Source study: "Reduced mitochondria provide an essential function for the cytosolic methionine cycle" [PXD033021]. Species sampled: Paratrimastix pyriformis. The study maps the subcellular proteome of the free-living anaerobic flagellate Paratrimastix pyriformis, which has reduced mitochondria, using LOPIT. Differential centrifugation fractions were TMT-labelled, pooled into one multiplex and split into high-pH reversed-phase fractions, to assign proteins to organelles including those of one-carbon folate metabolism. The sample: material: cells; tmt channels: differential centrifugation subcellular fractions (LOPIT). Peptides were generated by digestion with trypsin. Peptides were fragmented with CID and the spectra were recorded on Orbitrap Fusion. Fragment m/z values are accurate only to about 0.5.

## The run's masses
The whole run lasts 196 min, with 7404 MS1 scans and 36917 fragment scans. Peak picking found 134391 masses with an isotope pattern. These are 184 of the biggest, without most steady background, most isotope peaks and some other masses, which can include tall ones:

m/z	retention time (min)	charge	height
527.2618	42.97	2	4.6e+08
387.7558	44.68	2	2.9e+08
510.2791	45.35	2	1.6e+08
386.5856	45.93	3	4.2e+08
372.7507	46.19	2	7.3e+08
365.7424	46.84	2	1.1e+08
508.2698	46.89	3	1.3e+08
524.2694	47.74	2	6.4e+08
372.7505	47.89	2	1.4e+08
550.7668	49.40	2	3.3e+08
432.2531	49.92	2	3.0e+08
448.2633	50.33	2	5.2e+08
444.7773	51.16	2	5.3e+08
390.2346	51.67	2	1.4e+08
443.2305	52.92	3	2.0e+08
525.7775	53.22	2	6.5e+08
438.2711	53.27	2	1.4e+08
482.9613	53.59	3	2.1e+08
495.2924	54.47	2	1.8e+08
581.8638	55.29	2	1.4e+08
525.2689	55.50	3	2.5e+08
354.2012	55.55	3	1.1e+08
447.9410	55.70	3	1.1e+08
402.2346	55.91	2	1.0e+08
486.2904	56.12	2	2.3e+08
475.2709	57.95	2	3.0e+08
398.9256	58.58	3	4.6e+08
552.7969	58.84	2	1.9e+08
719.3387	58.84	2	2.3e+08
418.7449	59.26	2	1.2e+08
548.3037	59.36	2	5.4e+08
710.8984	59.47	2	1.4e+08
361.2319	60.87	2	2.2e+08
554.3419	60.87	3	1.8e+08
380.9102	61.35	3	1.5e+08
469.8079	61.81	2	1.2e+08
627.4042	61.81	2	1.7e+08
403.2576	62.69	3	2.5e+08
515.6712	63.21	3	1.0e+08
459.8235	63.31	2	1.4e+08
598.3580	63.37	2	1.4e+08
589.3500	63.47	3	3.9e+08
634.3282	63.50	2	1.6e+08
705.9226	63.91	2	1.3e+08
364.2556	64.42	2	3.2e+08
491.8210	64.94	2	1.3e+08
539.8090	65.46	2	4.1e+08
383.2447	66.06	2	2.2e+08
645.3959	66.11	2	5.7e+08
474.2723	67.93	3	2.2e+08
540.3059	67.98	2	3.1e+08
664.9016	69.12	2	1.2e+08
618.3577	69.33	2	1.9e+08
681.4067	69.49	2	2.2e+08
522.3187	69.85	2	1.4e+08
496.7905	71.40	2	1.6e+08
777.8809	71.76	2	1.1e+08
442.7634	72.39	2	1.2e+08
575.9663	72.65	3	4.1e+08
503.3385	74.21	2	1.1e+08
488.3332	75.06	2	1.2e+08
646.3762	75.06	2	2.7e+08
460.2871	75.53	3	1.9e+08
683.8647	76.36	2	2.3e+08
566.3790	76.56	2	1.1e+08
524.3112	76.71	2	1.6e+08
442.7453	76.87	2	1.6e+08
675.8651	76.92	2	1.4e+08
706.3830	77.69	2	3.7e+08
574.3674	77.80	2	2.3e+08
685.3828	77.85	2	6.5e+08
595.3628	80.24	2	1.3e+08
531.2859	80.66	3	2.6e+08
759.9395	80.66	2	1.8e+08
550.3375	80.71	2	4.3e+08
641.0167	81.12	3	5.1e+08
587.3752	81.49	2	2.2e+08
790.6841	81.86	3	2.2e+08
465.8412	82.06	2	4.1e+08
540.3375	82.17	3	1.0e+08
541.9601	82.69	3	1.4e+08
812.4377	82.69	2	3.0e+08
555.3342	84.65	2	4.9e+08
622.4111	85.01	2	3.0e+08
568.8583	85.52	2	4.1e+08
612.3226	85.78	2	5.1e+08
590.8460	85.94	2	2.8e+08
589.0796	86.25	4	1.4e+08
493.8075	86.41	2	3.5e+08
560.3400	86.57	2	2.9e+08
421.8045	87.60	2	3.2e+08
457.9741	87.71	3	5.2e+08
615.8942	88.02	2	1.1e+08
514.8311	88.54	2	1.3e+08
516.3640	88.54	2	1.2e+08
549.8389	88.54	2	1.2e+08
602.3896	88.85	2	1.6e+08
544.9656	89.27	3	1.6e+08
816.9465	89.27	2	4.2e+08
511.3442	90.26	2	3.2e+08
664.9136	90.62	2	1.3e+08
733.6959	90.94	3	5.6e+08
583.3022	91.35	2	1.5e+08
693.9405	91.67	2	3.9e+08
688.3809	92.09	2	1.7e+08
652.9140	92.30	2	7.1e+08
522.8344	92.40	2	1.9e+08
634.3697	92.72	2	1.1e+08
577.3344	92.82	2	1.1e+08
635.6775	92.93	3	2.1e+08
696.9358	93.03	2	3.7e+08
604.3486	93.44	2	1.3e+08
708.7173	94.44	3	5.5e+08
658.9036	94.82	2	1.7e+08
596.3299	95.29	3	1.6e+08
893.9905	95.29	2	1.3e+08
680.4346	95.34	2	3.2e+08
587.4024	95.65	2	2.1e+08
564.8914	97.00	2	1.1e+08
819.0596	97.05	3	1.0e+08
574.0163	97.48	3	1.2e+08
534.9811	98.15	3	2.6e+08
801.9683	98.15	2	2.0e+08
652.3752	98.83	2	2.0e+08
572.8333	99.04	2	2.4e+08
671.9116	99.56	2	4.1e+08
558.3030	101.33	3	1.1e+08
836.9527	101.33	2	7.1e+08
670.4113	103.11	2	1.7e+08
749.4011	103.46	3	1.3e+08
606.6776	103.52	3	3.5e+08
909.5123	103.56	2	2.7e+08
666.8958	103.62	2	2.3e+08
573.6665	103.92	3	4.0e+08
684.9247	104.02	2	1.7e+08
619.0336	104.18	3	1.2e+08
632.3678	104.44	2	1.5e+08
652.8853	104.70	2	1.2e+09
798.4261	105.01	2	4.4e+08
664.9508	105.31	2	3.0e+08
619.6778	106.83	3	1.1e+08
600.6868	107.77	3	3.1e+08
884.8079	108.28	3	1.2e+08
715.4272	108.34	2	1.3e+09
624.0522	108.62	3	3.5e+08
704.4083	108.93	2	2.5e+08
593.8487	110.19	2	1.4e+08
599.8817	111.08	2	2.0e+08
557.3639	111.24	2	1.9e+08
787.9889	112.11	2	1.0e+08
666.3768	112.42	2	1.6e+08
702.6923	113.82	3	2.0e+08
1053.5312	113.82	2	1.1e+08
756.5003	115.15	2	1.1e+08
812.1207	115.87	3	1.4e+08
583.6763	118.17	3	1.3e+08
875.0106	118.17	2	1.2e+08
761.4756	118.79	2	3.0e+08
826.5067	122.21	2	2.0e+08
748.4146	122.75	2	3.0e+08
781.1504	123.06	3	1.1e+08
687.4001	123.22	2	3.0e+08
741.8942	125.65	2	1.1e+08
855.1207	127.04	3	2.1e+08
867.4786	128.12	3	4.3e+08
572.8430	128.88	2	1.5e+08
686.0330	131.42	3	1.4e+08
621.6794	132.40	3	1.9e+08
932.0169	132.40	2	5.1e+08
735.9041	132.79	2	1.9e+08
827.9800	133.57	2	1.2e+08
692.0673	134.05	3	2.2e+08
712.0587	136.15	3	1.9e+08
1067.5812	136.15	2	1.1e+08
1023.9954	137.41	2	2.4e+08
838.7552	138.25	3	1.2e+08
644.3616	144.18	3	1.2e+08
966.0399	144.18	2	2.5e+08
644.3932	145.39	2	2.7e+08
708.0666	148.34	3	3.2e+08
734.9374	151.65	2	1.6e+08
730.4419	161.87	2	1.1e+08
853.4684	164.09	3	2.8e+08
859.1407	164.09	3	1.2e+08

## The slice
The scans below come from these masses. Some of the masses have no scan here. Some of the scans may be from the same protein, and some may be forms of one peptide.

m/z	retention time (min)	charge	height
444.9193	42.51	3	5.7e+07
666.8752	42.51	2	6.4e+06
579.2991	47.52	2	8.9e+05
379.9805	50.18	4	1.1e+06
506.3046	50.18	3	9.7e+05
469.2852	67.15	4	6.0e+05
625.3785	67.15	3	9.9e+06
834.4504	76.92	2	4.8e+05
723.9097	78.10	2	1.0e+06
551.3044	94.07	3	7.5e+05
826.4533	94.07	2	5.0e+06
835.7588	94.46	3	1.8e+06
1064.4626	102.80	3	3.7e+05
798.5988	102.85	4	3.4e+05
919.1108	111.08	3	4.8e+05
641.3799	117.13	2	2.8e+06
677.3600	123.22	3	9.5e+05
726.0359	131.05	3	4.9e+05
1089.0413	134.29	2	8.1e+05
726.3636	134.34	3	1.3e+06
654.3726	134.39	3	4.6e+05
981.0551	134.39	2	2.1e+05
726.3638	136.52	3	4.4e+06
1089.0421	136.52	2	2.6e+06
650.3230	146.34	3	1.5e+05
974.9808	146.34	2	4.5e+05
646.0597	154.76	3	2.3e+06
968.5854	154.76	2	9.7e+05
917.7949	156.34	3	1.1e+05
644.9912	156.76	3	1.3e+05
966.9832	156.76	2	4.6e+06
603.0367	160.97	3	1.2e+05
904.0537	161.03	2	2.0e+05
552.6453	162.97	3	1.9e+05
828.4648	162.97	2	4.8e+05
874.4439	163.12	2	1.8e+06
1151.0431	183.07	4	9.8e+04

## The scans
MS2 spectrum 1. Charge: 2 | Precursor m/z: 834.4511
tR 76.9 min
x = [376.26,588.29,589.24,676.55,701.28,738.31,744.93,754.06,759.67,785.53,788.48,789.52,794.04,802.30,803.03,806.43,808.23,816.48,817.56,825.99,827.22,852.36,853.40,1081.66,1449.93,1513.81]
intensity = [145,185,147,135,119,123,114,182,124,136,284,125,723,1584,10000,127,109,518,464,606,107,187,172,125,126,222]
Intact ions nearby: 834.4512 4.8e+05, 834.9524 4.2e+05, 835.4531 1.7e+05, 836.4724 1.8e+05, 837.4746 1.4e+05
Annotated peaks:
m/z 376.26: y1
m/z 788.48: a5
m/z 816.48: b5
ID: (tmt)-QTEIDEM(ox)SLK(tmt) (0.90)

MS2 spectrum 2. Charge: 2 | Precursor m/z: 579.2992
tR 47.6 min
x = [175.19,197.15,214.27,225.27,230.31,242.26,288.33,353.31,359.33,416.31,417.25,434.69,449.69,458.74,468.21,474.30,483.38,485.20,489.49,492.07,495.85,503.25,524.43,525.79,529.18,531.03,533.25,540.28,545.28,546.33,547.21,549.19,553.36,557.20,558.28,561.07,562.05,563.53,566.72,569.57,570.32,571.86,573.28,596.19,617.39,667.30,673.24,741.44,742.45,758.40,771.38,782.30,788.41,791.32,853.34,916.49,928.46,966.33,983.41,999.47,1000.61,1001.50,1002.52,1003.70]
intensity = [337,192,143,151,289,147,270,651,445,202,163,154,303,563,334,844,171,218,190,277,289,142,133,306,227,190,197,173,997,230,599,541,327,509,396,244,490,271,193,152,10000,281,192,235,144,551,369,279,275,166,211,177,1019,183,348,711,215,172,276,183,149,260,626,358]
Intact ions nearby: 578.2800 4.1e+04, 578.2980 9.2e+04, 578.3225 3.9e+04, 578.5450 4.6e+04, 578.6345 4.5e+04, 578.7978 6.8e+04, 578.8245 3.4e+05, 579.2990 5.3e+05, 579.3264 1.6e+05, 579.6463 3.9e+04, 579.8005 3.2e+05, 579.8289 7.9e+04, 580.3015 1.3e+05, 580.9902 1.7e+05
Annotated peaks:
m/z 175.19: y1
m/z 288.33: y2
m/z 353.31: b3-NH3
m/z 359.33: y3
m/z 458.74: y8++
m/z 468.21: b4-NH3
m/z 474.30: y4
m/z 485.20: b4
m/z 545.28: y5
m/z 546.33: y5 isotope
m/z 570.32: p-H2O++
m/z 667.30: b6-NH3
m/z 788.41: y7
m/z 853.34: b8-NH3
m/z 916.49: y8
m/z 983.41: b9
ID: QIQDQADALR (0.99)

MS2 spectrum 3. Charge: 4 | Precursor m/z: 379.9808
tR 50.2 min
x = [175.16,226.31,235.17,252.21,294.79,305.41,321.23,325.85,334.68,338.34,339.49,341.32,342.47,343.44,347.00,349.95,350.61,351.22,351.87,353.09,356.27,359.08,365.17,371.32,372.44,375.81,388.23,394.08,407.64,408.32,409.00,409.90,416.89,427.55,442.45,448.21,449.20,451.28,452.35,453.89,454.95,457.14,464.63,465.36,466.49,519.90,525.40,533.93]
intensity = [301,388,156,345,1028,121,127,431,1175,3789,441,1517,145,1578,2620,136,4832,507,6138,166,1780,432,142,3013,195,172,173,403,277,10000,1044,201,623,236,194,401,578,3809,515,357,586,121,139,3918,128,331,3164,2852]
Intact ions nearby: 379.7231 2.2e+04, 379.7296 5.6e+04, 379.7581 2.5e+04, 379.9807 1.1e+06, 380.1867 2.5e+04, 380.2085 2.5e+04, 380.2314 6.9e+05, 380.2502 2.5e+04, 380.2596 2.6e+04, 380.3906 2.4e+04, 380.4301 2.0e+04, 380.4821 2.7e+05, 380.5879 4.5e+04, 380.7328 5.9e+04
Annotated peaks:
m/z 175.16: y1
m/z 294.79: y4++
m/z 338.34: y2
m/z 351.87: y5++
m/z 356.27: b5+++
m/z 408.32: b3++
m/z 451.28: y3
m/z 452.35: y3 isotope
m/z 465.36: b4++
m/z 533.93: b5++
ID: (tmt)-K(tmt)LDNHLYR (0.99)

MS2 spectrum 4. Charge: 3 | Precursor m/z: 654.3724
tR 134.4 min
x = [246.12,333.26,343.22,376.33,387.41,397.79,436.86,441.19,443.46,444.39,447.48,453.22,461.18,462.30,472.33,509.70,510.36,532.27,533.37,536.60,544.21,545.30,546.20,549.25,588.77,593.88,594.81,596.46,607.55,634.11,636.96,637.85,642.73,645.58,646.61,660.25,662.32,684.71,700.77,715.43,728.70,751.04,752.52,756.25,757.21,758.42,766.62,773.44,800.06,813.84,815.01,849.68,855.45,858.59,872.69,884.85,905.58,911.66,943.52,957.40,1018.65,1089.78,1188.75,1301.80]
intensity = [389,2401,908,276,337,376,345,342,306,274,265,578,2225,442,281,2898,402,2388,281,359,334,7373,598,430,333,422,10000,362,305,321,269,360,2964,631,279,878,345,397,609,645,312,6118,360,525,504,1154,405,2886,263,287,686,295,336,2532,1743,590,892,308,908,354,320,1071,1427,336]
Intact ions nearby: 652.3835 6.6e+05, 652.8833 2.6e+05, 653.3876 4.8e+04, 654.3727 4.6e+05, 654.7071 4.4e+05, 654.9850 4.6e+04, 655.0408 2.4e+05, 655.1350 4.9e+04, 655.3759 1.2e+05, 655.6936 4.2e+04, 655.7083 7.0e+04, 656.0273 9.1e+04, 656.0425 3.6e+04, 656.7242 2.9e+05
Annotated peaks:
m/z 246.12: y2
m/z 333.26: y3
m/z 436.86: y8++
m/z 461.18: y4
m/z 462.30: y4 isotope
m/z 472.33: y9++
m/z 532.27: y5
m/z 533.37: y5 isotope
m/z 545.30: b8++
m/z 594.81: b9++
m/z 660.25: y6
m/z 715.43: b11++
m/z 751.04: b12++
m/z 773.44: y7
m/z 815.01: b13++
m/z 858.59: b14++
m/z 872.69: y8
m/z 905.58: b6
m/z 943.52: y9
m/z 1018.65: b7
m/z 1089.78: b8
m/z 1188.75: b9
m/z 1301.80: b10
ID: (tmt)-YGVLDQLAVLQAQSAR (0.99)

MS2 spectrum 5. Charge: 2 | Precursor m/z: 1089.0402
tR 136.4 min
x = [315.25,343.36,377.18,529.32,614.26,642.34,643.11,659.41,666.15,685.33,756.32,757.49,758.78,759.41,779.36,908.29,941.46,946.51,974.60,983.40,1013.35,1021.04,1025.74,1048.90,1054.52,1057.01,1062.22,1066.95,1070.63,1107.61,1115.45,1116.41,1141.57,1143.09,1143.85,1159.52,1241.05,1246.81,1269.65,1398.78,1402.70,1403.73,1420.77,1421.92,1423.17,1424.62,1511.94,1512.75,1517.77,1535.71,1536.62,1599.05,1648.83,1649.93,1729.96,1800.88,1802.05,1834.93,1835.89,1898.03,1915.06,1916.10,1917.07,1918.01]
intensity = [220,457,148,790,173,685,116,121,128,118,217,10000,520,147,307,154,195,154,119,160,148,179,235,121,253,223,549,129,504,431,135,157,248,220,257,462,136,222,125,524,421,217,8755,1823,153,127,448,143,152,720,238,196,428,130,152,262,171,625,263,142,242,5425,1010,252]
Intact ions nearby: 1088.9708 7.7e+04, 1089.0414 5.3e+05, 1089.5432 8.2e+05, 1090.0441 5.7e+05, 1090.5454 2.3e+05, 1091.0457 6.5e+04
Annotated peaks:
m/z 315.25: a1
m/z 343.36: b1
m/z 529.32: b2
m/z 642.34: b3
m/z 757.49: b4
m/z 779.36: y7
m/z 1070.63: b7
m/z 1107.61: y10
m/z 1141.57: b8
m/z 1398.78: b10
m/z 1402.70: y13-H2O
m/z 1420.77: y13
m/z 1421.92: y13 isotope
m/z 1511.94: b11
m/z 1512.75: b11 isotope
m/z 1535.71: y14
m/z 1536.62: y14 isotope
m/z 1648.83: y15
m/z 1649.93: y15 isotope
m/z 1729.96: b13
m/z 1800.88: b14
m/z 1802.05: b14 isotope
m/z 1834.93: y16
m/z 1835.89: y16 isotope
m/z 1898.03: b15-H2O
m/z 1916.10: b15
m/z 1917.07: b15 isotope
ID: (tmt)-IWLDPSEAQEISMAN(deam)SR (0.98)

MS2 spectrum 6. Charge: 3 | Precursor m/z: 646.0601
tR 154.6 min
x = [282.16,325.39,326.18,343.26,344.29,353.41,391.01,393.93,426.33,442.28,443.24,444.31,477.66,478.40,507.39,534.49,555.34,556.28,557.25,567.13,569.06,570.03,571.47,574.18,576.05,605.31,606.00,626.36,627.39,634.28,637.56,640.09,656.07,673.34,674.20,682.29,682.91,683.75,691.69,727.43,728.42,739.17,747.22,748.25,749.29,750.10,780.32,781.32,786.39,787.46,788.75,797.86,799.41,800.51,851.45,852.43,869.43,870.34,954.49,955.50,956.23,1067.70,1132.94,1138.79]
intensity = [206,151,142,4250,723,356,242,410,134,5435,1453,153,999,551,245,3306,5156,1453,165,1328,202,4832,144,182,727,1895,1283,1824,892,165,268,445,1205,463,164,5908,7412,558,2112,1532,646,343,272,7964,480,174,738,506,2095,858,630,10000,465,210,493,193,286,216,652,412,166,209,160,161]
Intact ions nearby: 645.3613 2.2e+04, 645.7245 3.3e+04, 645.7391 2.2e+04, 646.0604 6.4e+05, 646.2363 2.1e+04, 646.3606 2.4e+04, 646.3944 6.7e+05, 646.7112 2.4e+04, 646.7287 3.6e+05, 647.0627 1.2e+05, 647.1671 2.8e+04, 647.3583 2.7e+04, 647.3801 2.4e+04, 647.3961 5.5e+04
Annotated peaks:
m/z 343.26: b1 or y3
m/z 442.28: y4
m/z 443.24: y4 isotope
m/z 534.49: b8++
m/z 555.34: y5
m/z 570.03: b9++
m/z 576.05: y12++
m/z 605.31: b10++
m/z 626.36: y6
m/z 627.39: y6 isotope
m/z 656.07: b11++
m/z 673.34: b4
m/z 674.20: b4 isotope
m/z 682.29: y14++ or b12-H2O++
m/z 691.69: b12++
m/z 727.43: y7
m/z 728.42: y7 isotope
m/z 748.25: b13++
m/z 786.39: b5
m/z 787.46: b5 isotope
m/z 797.86: y16++ or b14++
m/z 851.45: y9-H2O
m/z 852.43: y9-H2O isotope
m/z 869.43: y9
m/z 954.49: b7
m/z 955.50: b7 isotope
m/z 1067.70: b8
ID: (tmt)-LC(cam)AVLPALAATAIVPAR (0.99)

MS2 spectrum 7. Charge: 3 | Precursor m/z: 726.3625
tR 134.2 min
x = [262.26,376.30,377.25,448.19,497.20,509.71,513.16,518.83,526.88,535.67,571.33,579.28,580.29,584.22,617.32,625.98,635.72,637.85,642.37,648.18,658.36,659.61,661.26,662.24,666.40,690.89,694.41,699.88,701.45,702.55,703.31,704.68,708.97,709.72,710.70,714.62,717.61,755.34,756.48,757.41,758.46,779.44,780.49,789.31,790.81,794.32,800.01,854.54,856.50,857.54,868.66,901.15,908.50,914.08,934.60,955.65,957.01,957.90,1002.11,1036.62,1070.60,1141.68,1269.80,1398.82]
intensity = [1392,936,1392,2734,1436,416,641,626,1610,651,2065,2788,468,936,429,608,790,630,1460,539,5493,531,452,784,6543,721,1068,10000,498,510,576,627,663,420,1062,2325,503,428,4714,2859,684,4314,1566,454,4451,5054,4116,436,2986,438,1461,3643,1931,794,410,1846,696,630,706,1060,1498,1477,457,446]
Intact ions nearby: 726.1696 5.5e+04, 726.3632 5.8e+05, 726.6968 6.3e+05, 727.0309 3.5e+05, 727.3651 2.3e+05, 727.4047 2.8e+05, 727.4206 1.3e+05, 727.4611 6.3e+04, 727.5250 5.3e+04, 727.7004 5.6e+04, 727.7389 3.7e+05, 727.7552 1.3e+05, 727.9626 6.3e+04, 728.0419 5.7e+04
The same neutral mass as scan 5, at another charge, but 2 min earlier. Recurring here: that scan's b3, b7, b8, b10 and y7.
Annotated peaks:
m/z 262.26: y2
m/z 377.25: y3
m/z 448.19: y4
m/z 518.83: y9++
m/z 571.33: b8++
m/z 579.28: y5
m/z 580.29: y5 isotope
m/z 642.37: b3
m/z 662.24: y12++
m/z 666.40: y6
m/z 690.89: b10-H2O++
m/z 699.88: b10++
m/z 710.70: y13++
m/z 756.48: b11++
m/z 779.44: y7
m/z 780.49: y7 isotope
m/z 790.81: b12-H2O++
m/z 800.01: b12++
m/z 854.54: b5
m/z 856.50: b13-H2O++
m/z 901.15: b14++
m/z 908.50: y8
m/z 1002.11: b16++
m/z 1036.62: y9
m/z 1070.60: b7
m/z 1141.68: b8
m/z 1269.80: b9
m/z 1398.82: b10
ID: (tmt)-IWLDPSEAQEISMAN(deam)SR (0.90)

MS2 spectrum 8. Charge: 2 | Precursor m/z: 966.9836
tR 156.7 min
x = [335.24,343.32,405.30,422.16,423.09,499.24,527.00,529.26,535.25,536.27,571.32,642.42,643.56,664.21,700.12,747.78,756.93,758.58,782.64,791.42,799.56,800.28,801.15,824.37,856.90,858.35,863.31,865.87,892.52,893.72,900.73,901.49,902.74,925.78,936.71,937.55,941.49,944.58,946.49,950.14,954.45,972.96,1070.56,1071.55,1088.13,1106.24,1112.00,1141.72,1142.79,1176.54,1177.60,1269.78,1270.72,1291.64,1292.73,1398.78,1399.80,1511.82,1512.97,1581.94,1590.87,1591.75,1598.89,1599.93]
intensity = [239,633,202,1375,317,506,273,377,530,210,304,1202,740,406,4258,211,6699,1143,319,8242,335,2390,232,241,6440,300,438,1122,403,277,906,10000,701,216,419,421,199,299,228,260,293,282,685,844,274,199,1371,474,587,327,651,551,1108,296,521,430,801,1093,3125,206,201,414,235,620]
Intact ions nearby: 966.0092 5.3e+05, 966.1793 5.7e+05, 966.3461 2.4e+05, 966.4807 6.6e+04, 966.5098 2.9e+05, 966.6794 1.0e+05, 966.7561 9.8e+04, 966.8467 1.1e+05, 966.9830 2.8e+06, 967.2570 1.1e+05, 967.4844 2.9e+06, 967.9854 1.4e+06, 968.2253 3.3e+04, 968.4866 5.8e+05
Compared with scan 7, the neutral mass is about 244.11 Da lighter. Recurring here: that scan's b3, b7, b8, b9 and b10. Moved by the same mass: scan 7's y5 to 335.24 (y3 here), y6 to 422.16 (y4 here), y7 to 535.25 (y5 here), y8 to 664.21 (y6 here).
Annotated peaks:
m/z 335.24: y3
m/z 343.32: b1
m/z 422.16: y4
m/z 423.09: y4 isotope
m/z 529.26: b2
m/z 535.25: y5
m/z 536.27: y5 isotope
m/z 642.42: b3
m/z 664.21: y6
m/z 863.31: y8
m/z 941.49: b6
m/z 1070.56: b7
m/z 1141.72: b8
m/z 1176.54: y11
m/z 1269.78: b9
m/z 1291.64: y12
m/z 1398.78: b10
m/z 1511.82: b11
m/z 1581.94: b12-NH3
m/z 1590.87: y14
m/z 1598.89: b12
ID: (tmt)-IWLDPSEAQEISMAN (0.90)

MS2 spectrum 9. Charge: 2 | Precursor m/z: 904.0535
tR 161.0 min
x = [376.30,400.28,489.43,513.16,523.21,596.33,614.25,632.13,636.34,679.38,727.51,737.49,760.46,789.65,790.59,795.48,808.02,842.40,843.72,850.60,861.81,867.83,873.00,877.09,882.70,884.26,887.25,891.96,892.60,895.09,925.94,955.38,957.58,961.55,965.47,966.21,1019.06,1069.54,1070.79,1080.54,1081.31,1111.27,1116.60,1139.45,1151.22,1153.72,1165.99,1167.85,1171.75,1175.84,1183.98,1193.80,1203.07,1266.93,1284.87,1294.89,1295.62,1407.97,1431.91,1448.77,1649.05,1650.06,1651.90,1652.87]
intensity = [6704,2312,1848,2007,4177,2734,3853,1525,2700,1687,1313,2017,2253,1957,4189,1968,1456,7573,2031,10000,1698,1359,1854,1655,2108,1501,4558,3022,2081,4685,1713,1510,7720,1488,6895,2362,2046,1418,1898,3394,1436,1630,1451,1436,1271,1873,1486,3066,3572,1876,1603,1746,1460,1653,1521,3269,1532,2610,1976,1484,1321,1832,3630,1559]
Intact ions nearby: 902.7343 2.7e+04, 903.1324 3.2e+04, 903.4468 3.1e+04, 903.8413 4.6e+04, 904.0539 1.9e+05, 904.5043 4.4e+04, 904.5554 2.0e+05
Annotated peaks:
m/z 376.30: y1
m/z 400.28: b2
m/z 513.16: b3
m/z 523.21: y2
m/z 596.33: b4-H2O
m/z 614.25: b4
m/z 636.34: y3
m/z 727.51: b5
m/z 737.49: y4
m/z 842.40: b6
m/z 850.60: y5
m/z 895.09: p-H2O++
m/z 957.58: b7
m/z 965.47: y6
m/z 1070.79: b8
m/z 1080.54: y7
m/z 1153.72: b9-H2O
m/z 1171.75: b9
m/z 1193.80: y8
m/z 1284.87: b10
m/z 1294.89: y9
m/z 1407.97: y10
m/z 1431.91: b11
ID: (tmt)-GLLTIDDLTLFK(tmt) (0.99)

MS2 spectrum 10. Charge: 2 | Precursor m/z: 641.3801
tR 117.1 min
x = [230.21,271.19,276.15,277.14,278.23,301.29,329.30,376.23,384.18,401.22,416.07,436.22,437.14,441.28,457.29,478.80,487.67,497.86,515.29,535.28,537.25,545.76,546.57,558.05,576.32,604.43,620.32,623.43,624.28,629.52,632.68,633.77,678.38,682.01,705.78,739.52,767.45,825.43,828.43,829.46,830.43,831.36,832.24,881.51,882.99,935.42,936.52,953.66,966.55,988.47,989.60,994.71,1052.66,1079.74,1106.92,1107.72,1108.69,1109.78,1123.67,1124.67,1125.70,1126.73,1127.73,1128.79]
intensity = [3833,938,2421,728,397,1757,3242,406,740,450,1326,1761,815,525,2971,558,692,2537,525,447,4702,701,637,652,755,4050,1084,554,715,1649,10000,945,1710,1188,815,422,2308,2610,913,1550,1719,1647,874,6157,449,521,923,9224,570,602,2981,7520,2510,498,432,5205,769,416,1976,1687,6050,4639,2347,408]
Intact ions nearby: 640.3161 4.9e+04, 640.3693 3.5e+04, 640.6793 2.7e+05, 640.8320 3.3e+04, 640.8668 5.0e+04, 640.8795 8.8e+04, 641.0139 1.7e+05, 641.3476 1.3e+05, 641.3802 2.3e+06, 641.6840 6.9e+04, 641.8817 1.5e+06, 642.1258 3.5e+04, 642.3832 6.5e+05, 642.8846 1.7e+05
Annotated peaks:
m/z 271.19: y2-NH3
m/z 301.29: a1
m/z 329.30: b1
m/z 401.22: y3
m/z 457.29: b2
m/z 515.29: y4
m/z 576.32: a3
m/z 604.43: b3
m/z 632.68: p-H2O++
m/z 678.38: y5
m/z 739.52: a4
m/z 767.45: b4
m/z 825.43: y6
m/z 881.51: b5
m/z 936.52: y7-NH3
m/z 953.66: y7
m/z 966.55: a6
m/z 994.71: b6
m/z 1079.74: a7
m/z 1107.72: b7
m/z 1108.69: b7 isotope
ID: (tmt)-VQFYNLLR (0.99)

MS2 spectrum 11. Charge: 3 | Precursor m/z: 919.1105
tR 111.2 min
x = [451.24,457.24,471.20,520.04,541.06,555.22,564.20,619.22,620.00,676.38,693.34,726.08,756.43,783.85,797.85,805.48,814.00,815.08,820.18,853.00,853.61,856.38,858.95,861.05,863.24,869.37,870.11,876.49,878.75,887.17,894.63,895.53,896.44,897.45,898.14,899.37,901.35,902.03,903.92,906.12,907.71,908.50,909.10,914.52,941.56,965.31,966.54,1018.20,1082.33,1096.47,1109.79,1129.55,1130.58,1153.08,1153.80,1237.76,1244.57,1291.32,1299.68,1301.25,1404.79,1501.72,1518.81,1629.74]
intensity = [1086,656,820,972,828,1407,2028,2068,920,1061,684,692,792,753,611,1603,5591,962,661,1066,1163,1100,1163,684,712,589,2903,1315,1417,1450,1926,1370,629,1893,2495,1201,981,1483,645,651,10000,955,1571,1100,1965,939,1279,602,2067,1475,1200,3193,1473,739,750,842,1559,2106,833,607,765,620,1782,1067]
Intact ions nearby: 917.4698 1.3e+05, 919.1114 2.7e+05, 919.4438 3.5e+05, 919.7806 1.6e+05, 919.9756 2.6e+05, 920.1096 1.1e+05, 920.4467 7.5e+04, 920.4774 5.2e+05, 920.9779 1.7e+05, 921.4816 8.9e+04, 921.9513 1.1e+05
Annotated peaks:
m/z 451.24: y3
m/z 457.24: b2
m/z 471.20: b7++
m/z 520.04: b8++
m/z 564.20: y4
m/z 619.22: b10++
m/z 676.38: b11++ or y5-NH3
m/z 693.34: y5
m/z 756.43: b12++
m/z 814.00: b13++
m/z 907.71: y14++
m/z 941.56: b7
m/z 965.31: y15++
m/z 966.54: y7
m/z 1096.47: b17++
m/z 1109.79: b9
m/z 1129.55: y8
m/z 1130.58: y8 isotope
m/z 1153.08: b18++
m/z 1237.76: b10
m/z 1244.57: y9
m/z 1291.32: b20++
m/z 1404.79: y10
m/z 1501.72: y11-NH3
ID: (tmt)-RAPSVSNPAQNC(cam)DYLC(cam)EIFER (0.99)

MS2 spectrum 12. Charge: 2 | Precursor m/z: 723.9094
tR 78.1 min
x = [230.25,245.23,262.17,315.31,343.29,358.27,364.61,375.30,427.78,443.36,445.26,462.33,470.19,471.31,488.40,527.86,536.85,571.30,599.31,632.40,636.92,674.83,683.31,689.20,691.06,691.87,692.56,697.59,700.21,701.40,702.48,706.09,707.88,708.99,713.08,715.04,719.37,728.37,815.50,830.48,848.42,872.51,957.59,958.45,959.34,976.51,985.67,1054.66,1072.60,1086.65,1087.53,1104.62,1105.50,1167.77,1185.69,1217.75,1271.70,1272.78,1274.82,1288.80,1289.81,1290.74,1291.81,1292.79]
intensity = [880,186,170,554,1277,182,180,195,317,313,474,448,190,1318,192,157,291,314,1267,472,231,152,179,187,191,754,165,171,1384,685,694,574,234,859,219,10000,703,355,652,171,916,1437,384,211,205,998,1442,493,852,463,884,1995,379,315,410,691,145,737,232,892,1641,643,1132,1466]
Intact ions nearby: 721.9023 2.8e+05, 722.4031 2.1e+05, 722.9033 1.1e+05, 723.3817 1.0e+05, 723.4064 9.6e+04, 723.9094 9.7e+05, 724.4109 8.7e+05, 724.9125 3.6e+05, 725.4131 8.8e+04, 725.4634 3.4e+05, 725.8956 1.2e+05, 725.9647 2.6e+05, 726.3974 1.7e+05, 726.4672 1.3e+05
Annotated peaks:
m/z 262.17: y2
m/z 315.31: a1
m/z 343.29: b1
m/z 375.30: y3
m/z 443.36: a2
m/z 445.26: y4-NH3
m/z 462.33: y4
m/z 471.31: b2
m/z 571.30: a3
m/z 599.31: b3
m/z 632.40: y6
m/z 702.48: y7-NH3
m/z 715.04: p-H2O++
m/z 719.37: y7
m/z 728.37: b4
m/z 815.50: b5
m/z 830.48: y8-H2O
m/z 848.42: y8
m/z 872.51: b6
m/z 957.59: a7
m/z 976.51: y9
m/z 985.67: b7
m/z 1054.66: b8-H2O
m/z 1072.60: b8
m/z 1086.65: y10-H2O
m/z 1087.53: y10-NH3
m/z 1104.62: y10
m/z 1105.50: y10 isotope
m/z 1167.77: b9-H2O
m/z 1185.69: b9
m/z 1272.78: b10
ID: (tmt)-LQQESGISLSR (0.99)

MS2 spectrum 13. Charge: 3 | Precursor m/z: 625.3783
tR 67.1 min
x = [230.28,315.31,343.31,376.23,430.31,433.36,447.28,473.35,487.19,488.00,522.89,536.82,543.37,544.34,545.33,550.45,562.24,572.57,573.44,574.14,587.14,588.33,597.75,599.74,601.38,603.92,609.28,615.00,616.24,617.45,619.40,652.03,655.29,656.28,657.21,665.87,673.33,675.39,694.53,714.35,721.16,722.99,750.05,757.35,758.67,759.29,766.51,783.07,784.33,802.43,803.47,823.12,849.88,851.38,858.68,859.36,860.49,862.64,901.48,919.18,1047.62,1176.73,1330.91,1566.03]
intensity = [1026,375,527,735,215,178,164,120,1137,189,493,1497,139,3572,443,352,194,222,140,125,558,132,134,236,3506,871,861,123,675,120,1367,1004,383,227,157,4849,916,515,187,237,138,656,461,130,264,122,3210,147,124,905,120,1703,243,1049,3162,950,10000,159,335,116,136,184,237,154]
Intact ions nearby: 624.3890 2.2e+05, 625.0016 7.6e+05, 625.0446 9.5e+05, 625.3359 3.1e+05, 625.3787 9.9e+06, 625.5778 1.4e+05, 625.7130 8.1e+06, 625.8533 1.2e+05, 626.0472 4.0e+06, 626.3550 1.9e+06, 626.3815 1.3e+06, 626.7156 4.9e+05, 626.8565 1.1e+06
Annotated peaks:
m/z 315.31: a1
m/z 343.31: b1
m/z 376.23: y1
m/z 447.28: y2
m/z 487.19: b3 or b5++
m/z 536.82: b6++
m/z 544.34: y3
m/z 545.33: y3 isotope
m/z 601.38: b7++
m/z 616.24: b4
m/z 619.40: p-H2O+++
m/z 655.29: y4-H2O
m/z 665.87: b8++
m/z 673.33: y4
m/z 722.99: y9++
m/z 750.05: b10++
m/z 766.51: y10++
m/z 802.43: y5
m/z 803.47: y5 isotope
m/z 901.48: y6
m/z 1330.91: b8
ID: (tmt)-ISGEK(tmt)VEEPAK(tmt) (0.99)

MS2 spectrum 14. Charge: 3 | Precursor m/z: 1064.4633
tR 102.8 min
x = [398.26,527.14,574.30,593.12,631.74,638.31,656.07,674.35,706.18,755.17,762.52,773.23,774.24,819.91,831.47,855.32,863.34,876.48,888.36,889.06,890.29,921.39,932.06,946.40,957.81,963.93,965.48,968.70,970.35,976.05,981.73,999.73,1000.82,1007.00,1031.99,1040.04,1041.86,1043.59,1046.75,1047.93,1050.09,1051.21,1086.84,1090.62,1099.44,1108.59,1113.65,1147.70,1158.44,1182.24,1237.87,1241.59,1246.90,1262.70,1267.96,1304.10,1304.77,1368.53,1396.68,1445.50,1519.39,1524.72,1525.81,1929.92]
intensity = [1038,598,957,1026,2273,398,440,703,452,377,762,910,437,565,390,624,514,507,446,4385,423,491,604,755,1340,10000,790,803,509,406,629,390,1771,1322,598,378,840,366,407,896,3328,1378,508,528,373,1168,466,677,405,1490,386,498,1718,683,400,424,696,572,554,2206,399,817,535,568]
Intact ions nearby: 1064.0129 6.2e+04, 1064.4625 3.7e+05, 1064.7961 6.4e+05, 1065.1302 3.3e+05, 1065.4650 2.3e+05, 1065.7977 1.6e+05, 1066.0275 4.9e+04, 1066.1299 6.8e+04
Annotated peaks:
m/z 574.30: y7++
m/z 593.12: y12+++
m/z 631.74: y8++ or y13+++
m/z 876.48: y5
m/z 889.06: y12++
m/z 946.40: y13++
m/z 957.81: y23-H2O+++
m/z 963.93: y23+++
m/z 965.48: b17++
m/z 1007.00: y24+++
m/z 1050.09: y15-H2O++
m/z 1108.59: y16++
m/z 1147.70: y7
m/z 1158.44: b20++
m/z 1182.24: y17++
m/z 1246.90: y18++
m/z 1262.70: y8
m/z 1304.10: y19++
m/z 1396.68: y22++
m/z 1445.50: y23++
m/z 1524.72: y10
m/z 1525.81: y10 isotope
m/z 1929.92: b17
ID: (ac)-MEPGGADEFVPQDHDFDDRDEQNEK(tmt) (0.99)

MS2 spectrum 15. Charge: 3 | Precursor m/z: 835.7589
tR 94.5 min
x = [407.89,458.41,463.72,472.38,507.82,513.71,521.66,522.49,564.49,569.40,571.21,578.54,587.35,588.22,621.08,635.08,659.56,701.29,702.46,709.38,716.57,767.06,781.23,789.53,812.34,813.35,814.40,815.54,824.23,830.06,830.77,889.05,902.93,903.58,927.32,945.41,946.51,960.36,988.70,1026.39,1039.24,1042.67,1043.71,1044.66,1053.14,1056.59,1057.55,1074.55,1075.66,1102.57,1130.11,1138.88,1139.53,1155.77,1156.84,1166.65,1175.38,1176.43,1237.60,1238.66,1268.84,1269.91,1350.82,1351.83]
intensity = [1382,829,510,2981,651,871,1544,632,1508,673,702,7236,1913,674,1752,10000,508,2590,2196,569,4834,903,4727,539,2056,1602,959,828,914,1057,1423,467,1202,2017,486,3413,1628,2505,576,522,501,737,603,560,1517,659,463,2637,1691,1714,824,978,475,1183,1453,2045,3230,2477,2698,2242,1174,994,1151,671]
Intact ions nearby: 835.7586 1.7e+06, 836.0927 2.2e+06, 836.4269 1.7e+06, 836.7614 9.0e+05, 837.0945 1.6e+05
Annotated peaks:
m/z 407.89: b5++
m/z 472.38: b6++
m/z 578.54: b8++
m/z 587.35: y5
m/z 635.08: b9++
m/z 701.29: y6
m/z 716.57: b10++
m/z 781.23: b11++
m/z 812.34: y7-H2O
m/z 902.93: b13++
m/z 945.41: y8
m/z 946.51: y8 isotope
m/z 960.36: b14++
m/z 988.70: b15++
m/z 1042.67: b7
m/z 1043.71: b7 isotope
m/z 1074.55: y9
m/z 1075.66: y9 isotope
m/z 1155.77: b8
m/z 1237.60: y10
m/z 1238.66: y10 isotope
m/z 1268.84: b9
m/z 1269.91: b9 isotope
ID: (tmt)-MARPEEVLLYEDENGQVQR (0.99)

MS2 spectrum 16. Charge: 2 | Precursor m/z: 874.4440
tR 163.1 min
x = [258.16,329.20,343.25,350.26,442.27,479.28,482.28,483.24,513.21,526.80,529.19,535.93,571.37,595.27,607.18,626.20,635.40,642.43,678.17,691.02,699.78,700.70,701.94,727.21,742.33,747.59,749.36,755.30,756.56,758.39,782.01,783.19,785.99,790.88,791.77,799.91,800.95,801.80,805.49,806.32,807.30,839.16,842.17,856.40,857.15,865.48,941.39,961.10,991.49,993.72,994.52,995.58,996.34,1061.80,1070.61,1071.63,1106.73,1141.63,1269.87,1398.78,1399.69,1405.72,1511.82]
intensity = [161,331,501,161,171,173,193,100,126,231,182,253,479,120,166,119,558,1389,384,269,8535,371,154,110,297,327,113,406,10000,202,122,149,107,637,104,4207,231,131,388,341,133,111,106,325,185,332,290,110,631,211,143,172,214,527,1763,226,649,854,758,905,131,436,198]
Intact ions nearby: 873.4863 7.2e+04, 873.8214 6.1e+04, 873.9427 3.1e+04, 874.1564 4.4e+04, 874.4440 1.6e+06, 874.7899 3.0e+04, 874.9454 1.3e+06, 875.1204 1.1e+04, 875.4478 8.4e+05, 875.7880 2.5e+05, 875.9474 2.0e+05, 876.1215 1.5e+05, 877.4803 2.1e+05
Against scan 8, this peptide measures about 185.08 Da lighter. The peaks in common include scan 8's b1, b3, b7, b8, b9, b10 and b11. Shifted by that mass: scan 8's y5 to 350.26 (y3 here), y6 to 479.28 (y4 here), y11 to 991.49 (y9 here), y14 to 1405.72 (y12 here).
Annotated peaks:
m/z 343.25: b1
m/z 350.26: y3
m/z 479.28: y4
m/z 642.43: b3
m/z 865.48: p-H2O++
m/z 991.49: y9
m/z 1070.61: b7
m/z 1071.63: b7 isotope
m/z 1141.63: b8
m/z 1269.87: b9
m/z 1398.78: b10
m/z 1399.69: b10 isotope
m/z 1405.72: y12
m/z 1511.82: b11
ID: (tmt)-IWLDPSEAQEISM (0.99)

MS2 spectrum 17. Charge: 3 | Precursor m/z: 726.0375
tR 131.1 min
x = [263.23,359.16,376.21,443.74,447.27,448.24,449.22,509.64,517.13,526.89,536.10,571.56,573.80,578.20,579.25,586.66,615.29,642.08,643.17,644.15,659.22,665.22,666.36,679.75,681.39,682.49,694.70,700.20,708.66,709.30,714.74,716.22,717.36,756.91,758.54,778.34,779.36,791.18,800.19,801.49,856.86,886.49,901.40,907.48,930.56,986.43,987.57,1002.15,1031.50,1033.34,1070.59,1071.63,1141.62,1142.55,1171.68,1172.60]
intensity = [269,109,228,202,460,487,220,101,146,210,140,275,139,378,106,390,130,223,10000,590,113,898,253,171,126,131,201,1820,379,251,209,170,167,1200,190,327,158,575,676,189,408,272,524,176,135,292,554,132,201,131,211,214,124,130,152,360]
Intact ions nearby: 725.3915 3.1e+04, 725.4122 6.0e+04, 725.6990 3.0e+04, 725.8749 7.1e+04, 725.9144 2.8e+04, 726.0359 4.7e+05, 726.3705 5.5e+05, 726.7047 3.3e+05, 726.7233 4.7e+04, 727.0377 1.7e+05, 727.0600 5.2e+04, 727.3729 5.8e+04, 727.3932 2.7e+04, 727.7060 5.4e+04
Against scan 8, this peptide measures about 243.14 Da heavier. Shared peaks include that scan's b7. Shifted by that mass: that scan's y3 to 578.20 (y5 here), y4 to 665.22 (y6 here), y5 to 778.34 (y7 here).
Annotated peaks:
m/z 376.21: y3
m/z 447.27: y4
m/z 578.20: y5
m/z 579.25: y5 isotope
m/z 665.22: y6
m/z 666.36: y6 isotope
m/z 700.20: b10++
m/z 778.34: y7
m/z 779.36: y7 isotope
m/z 1070.59: b7
ID: (tmt)-IWLDPSEAQEISMANSR (0.90)

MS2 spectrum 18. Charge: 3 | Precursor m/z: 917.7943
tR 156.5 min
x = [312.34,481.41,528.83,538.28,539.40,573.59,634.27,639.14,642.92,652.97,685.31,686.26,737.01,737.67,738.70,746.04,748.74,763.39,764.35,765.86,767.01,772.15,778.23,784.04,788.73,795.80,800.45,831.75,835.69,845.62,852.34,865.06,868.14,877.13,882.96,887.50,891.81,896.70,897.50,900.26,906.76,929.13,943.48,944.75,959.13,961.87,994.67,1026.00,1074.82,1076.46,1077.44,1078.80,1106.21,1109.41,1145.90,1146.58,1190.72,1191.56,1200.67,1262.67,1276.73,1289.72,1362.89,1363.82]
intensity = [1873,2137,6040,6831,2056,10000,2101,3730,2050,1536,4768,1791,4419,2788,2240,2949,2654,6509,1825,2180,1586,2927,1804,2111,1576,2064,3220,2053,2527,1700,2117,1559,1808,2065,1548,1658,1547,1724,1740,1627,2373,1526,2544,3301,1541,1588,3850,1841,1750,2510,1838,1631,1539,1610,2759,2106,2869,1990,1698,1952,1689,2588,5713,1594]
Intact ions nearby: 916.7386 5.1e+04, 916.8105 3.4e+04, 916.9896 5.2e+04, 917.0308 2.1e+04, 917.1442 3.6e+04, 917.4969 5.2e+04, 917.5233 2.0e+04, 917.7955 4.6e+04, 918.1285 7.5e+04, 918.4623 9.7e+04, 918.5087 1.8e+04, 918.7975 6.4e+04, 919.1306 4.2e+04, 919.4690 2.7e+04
Annotated peaks:
m/z 312.34: y2
m/z 538.28: y4
m/z 539.40: y4 isotope
m/z 573.59: b9++
m/z 634.27: b4
m/z 639.14: b10++
m/z 685.31: y5
m/z 686.26: y5 isotope
m/z 737.01: b12-H2O++
m/z 746.04: b12++
m/z 763.39: b5
m/z 764.35: b5 isotope
m/z 800.45: y6
m/z 943.48: b7-H2O
m/z 1074.82: b8
m/z 1076.46: y8
m/z 1077.44: y8 isotope
m/z 1190.72: y9
m/z 1191.56: y9 isotope
m/z 1276.73: b10
m/z 1362.89: y11
m/z 1363.82: y11 isotope
ID: (tmt)-SAVFEPTLAMITANFEDFPEHR (0.99)

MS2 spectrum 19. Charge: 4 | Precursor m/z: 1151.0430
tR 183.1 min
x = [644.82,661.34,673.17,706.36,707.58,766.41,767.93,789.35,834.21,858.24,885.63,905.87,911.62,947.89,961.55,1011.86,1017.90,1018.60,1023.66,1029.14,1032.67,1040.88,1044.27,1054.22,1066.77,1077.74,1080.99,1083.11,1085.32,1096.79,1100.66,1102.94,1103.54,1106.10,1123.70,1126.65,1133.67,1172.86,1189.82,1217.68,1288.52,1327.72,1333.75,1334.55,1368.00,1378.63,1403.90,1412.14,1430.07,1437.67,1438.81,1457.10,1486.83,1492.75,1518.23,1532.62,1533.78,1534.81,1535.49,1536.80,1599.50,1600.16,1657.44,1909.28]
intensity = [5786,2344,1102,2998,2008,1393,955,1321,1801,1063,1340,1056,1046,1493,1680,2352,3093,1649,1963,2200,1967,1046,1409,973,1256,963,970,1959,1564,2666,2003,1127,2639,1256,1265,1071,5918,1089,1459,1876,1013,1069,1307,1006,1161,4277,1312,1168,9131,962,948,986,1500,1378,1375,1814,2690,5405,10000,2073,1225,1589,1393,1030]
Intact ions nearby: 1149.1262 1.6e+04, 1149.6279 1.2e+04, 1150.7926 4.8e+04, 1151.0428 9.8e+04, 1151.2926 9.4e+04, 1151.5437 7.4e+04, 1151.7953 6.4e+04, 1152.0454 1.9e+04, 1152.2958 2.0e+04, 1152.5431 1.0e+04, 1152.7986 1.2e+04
Annotated peaks:
m/z 644.82: b11++
m/z 706.36: y6
m/z 834.21: y7
m/z 961.55: b7
m/z 1032.67: b8
m/z 1103.54: b9
m/z 1217.68: b10
m/z 1288.52: b11
m/z 1430.07: y25++
m/z 1492.75: y13
m/z 1532.62: b13
m/z 1534.81: y27++
m/z 1599.50: y28++
ID: (tmt)-M(ox)TPAGEEAANADEPLPFDC(cam)DYEALAAILFQQAAQSNTTQR via the M+1 peak (0.80)

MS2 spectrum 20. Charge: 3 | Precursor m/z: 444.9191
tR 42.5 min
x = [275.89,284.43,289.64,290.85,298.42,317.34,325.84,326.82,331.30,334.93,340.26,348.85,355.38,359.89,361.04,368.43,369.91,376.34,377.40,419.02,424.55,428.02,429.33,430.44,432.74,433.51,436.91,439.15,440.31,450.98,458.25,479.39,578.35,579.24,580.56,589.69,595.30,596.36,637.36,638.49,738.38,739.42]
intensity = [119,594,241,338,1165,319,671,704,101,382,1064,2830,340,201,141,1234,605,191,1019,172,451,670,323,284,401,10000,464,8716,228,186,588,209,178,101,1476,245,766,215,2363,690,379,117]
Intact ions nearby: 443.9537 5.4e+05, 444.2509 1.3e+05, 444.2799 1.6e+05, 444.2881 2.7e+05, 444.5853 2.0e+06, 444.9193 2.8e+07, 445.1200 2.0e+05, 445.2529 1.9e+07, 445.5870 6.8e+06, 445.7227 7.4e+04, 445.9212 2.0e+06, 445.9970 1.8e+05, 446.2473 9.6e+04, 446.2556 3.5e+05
Annotated peaks:
m/z 298.42: b4++
m/z 348.85: b5++
m/z 368.43: b6-H2O++
m/z 369.91: y5++
m/z 377.40: b6++
m/z 433.51: y2
m/z 439.15: p-H2O+++
m/z 458.25: b3
m/z 479.39: b8++
m/z 595.30: b4
m/z 596.36: b4 isotope
m/z 637.36: y4
m/z 638.49: y4 isotope
m/z 738.38: y5
m/z 739.42: y5 isotope
ID: (tmt)-GGNHTGFGK(tmt) (0.98)

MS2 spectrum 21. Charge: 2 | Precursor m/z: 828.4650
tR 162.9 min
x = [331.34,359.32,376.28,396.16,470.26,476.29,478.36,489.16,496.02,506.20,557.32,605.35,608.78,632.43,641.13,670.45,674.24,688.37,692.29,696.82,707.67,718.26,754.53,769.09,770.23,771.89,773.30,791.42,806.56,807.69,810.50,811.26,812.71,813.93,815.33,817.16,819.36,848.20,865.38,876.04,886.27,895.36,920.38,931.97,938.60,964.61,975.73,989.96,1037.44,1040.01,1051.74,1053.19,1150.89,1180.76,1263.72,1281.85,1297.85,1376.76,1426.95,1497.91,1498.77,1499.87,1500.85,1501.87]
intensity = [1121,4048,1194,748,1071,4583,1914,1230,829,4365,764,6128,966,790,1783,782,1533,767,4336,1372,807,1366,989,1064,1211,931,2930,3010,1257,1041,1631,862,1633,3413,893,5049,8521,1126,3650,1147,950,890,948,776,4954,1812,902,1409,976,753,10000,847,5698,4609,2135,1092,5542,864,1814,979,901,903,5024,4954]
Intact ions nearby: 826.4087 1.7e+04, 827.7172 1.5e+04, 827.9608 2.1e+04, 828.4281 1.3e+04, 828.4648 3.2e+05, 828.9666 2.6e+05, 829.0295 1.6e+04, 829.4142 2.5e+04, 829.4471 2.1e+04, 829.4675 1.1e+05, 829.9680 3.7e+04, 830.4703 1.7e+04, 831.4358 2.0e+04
Annotated peaks:
m/z 331.34: a1
m/z 359.32: b1
m/z 476.29: y4
m/z 478.36: a2
m/z 506.20: b2
m/z 605.35: y5 or b3
m/z 674.24: b4-H2O
m/z 692.29: b4
m/z 718.26: y6
m/z 773.30: b5-H2O
m/z 791.42: b5
m/z 819.36: p-H2O++
m/z 865.38: y7
m/z 938.60: b6
m/z 964.61: y8
m/z 1051.74: y9 or b7
m/z 1150.89: y10
m/z 1180.76: b8
m/z 1263.72: b9-H2O
m/z 1281.85: b9
m/z 1297.85: y11
m/z 1376.76: b10-H2O
ID: (tmt)-EFVSVFLETISR (0.99)

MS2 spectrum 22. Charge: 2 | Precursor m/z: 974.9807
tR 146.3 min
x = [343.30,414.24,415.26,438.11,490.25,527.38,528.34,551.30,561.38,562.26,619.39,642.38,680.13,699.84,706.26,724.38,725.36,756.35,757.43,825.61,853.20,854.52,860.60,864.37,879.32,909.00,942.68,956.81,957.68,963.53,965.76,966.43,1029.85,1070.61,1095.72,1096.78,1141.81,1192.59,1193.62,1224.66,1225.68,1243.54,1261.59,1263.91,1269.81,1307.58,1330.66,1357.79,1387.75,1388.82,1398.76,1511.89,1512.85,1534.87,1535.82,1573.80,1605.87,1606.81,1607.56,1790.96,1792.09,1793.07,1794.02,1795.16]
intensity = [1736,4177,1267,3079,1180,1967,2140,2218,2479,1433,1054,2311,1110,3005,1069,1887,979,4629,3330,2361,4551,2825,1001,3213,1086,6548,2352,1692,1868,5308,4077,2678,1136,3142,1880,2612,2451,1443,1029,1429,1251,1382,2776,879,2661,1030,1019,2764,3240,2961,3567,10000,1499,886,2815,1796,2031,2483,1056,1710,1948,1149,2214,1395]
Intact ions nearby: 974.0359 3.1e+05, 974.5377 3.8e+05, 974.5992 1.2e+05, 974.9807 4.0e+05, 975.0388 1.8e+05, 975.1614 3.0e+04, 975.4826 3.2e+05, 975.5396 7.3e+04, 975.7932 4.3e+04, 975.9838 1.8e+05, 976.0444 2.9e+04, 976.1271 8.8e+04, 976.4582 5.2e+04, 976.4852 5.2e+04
Against scan 8, the neutral mass is about 15.99 Da heavier. Recurring here: scan 8's b1, b3, b7, b8, b9, b10 and b11. Shifted by that mass: that scan's y4 to 438.11, y5 to 551.30, y6 to 680.13, y8 to 879.32, y11 to 1192.59.
Annotated peaks:
m/z 343.30: b1
m/z 438.11: y4
m/z 551.30: y5
m/z 642.38: b3
m/z 680.13: y6
m/z 854.52: b5
m/z 879.32: y8
m/z 965.76: p-H2O++
m/z 1070.61: b7
m/z 1095.72: y10
m/z 1141.81: b8
m/z 1192.59: y11
m/z 1193.62: y11 isotope
m/z 1269.81: b9
m/z 1307.58: y12
m/z 1398.76: b10
m/z 1511.89: b11
m/z 1512.85: b11 isotope
m/z 1606.81: y14
ID: (tmt)-IWLDPSEAQEISM(ox)AN (0.99)

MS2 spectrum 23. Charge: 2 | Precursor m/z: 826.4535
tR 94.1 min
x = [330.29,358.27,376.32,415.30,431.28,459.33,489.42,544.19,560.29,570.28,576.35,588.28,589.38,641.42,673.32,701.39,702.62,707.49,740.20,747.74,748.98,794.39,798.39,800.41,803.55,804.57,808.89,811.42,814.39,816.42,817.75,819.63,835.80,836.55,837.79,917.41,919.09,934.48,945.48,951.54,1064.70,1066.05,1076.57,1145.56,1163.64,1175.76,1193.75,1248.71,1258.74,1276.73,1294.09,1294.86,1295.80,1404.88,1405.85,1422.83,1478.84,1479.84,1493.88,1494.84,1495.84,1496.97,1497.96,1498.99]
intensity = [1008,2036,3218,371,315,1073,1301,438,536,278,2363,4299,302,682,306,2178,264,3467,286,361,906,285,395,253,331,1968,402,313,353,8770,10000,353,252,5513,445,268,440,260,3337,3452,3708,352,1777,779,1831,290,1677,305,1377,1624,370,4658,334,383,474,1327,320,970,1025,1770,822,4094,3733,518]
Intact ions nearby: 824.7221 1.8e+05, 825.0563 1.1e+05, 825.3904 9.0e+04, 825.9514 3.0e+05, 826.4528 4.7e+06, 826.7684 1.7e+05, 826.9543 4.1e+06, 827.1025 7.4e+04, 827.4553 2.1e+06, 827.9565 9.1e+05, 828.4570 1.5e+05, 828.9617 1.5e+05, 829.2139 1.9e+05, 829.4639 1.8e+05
Annotated peaks:
m/z 330.29: a1
m/z 358.27: b1
m/z 376.32: y1
m/z 431.28: a2
m/z 459.33: b2
m/z 489.42: y2
m/z 560.29: a3
m/z 570.28: b3-H2O
m/z 576.35: y3
m/z 588.28: b3
m/z 589.38: b3 isotope
m/z 701.39: b4
m/z 707.49: y4
m/z 798.39: b5-H2O
m/z 816.42: b5
m/z 817.75: p-H2O++
m/z 836.55: y5
m/z 934.48: y6-NH3
m/z 945.48: b6
m/z 951.54: y6
m/z 1064.70: y7
m/z 1076.57: b7
m/z 1145.56: b8-H2O
m/z 1163.64: b8
m/z 1175.76: y8-H2O
m/z 1193.75: y8
m/z 1248.71: a9
m/z 1258.74: b9-H2O
m/z 1276.73: b9
m/z 1294.86: y9
m/z 1295.80: y9 isotope
ID: (tmt)-QTEIDEMSLK(tmt) (0.99)

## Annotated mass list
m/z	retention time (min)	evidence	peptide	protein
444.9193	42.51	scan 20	(tmt)-GGNHTGFGK(tmt)	Ribosomal protein L19 (A0ABQ8U7J0)
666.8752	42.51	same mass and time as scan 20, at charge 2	(tmt)-GGNHTGFGK(tmt)	Ribosomal protein L19 (A0ABQ8U7J0)
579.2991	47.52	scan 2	QIQDQADALR	Ribosomal protein L19 (A0ABQ8U7J0)
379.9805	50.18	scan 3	(tmt)-K(tmt)LDNHLYR	Ribosomal protein L19 (A0ABQ8U7J0)
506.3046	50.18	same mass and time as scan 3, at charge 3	(tmt)-K(tmt)LDNHLYR	Ribosomal protein L19 (A0ABQ8U7J0)
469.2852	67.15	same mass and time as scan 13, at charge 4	(tmt)-ISGEK(tmt)VEEPAK(tmt)	Ribosomal protein L19 (A0ABQ8U7J0)
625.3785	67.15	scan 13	(tmt)-ISGEK(tmt)VEEPAK(tmt)	Ribosomal protein L19 (A0ABQ8U7J0)
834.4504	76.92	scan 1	(tmt)-QTEIDEM(ox)SLK(tmt)	Nucleolar protein NOP52/RRP1 (A0ABQ8UQA2)
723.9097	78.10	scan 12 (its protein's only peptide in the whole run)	(tmt)-LQQESGISLSR	AAA+ ATPase domain-containing protein (A0ABQ8UIB8) (rests on one peptide)
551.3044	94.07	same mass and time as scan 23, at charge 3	(tmt)-QTEIDEMSLK(tmt)	Nucleolar protein NOP52/RRP1 (A0ABQ8UQA2)
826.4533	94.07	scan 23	(tmt)-QTEIDEMSLK(tmt)	Nucleolar protein NOP52/RRP1 (A0ABQ8UQA2)
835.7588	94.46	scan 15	(tmt)-MARPEEVLLYEDENGQVQR	Ribosomal protein L19 (A0ABQ8U7J0)
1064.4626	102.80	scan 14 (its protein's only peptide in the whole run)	(ac)-MEPGGADEFVPQDHDFDDRDEQNEK(tmt)	Pre-mRNA-splicing factor SYF2 (A0ABQ8UQC1) (rests on one peptide)
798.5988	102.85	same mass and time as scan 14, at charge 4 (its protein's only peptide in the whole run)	(ac)-MEPGGADEFVPQDHDFDDRDEQNEK(tmt)	Pre-mRNA-splicing factor SYF2 (A0ABQ8UQC1) (rests on one peptide)
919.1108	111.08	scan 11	(tmt)-RAPSVSNPAQNC(cam)DYLC(cam)EIFER	Ribosomal protein L19 (A0ABQ8U7J0)
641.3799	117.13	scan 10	(tmt)-VQFYNLLR	Ribosomal protein L19 (A0ABQ8U7J0)
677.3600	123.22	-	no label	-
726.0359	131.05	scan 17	(tmt)-IWLDPSEAQEISMANSR	Ribosomal protein L19 (A0ABQ8U7J0)
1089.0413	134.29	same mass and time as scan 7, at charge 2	(tmt)-IWLDPSEAQEISMAN(deam)SR	Ribosomal protein L19 (A0ABQ8U7J0)
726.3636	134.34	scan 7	(tmt)-IWLDPSEAQEISMAN(deam)SR	Ribosomal protein L19 (A0ABQ8U7J0)
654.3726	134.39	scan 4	(tmt)-YGVLDQLAVLQAQSAR	Ribosomal protein L19 (A0ABQ8U7J0)
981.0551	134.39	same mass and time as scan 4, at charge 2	(tmt)-YGVLDQLAVLQAQSAR	Ribosomal protein L19 (A0ABQ8U7J0)
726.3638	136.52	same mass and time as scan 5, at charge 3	(tmt)-IWLDPSEAQEISMAN(deam)SR	Ribosomal protein L19 (A0ABQ8U7J0)
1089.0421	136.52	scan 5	(tmt)-IWLDPSEAQEISMAN(deam)SR	Ribosomal protein L19 (A0ABQ8U7J0)
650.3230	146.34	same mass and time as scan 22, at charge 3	(tmt)-IWLDPSEAQEISM(ox)AN	Ribosomal protein L19 (A0ABQ8U7J0)
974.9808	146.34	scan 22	(tmt)-IWLDPSEAQEISM(ox)AN	Ribosomal protein L19 (A0ABQ8U7J0)
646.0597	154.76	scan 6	(tmt)-LC(cam)AVLPALAATAIVPAR	Nucleolar protein NOP52/RRP1 (A0ABQ8UQA2)
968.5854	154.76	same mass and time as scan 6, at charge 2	(tmt)-LC(cam)AVLPALAATAIVPAR	Nucleolar protein NOP52/RRP1 (A0ABQ8UQA2)
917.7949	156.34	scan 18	(tmt)-SAVFEPTLAMITANFEDFPEHR	Ribosomal protein L19 (A0ABQ8U7J0)
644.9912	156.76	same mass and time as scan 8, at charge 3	(tmt)-IWLDPSEAQEISMAN	Ribosomal protein L19 (A0ABQ8U7J0)
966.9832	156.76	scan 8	(tmt)-IWLDPSEAQEISMAN	Ribosomal protein L19 (A0ABQ8U7J0)
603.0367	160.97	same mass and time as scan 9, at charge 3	(tmt)-GLLTIDDLTLFK(tmt)	Ribosomal protein L19 (A0ABQ8U7J0)
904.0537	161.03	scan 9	(tmt)-GLLTIDDLTLFK(tmt)	Ribosomal protein L19 (A0ABQ8U7J0)
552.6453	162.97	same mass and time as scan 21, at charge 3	(tmt)-EFVSVFLETISR	Nucleolar protein NOP52/RRP1 (A0ABQ8UQA2)
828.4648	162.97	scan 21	(tmt)-EFVSVFLETISR	Nucleolar protein NOP52/RRP1 (A0ABQ8UQA2)
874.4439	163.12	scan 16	(tmt)-IWLDPSEAQEISM	Ribosomal protein L19 (A0ABQ8U7J0)
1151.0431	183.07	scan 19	(tmt)-M(ox)TPAGEEAANADEPLPFDC(cam)DYEALAAILFQQAAQSNTTQR via the M+1 peak (uncertain)	Nucleolar protein NOP52/RRP1 (A0ABQ8UQA2), if the peptide is right

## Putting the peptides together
- Scans 1, 6, 21 and 23: 3 peptides of Nucleolar protein NOP52/RRP1 (PAPYR_3521, A0ABQ8UQA2). These scans cover residues 44-53, 94-105 and 303-319 of its 470 residues. Scan 19 may belong here too.
- Scans 2, 3, 4, 5, 7, 8, 9, 10, 11, 13, 15, 16, 17, 18, 20 and 22: 13 peptides of Ribosomal protein L19 (PAPYR_10548, A0ABQ8U7J0). These scans cover residues 408-426, 800-829, 979-990, 1234-1254, 1942-1957, 2237-2253, 2287-2295, 2329-2336, 2369-2378 and 2396-2406 of its 2408 residues.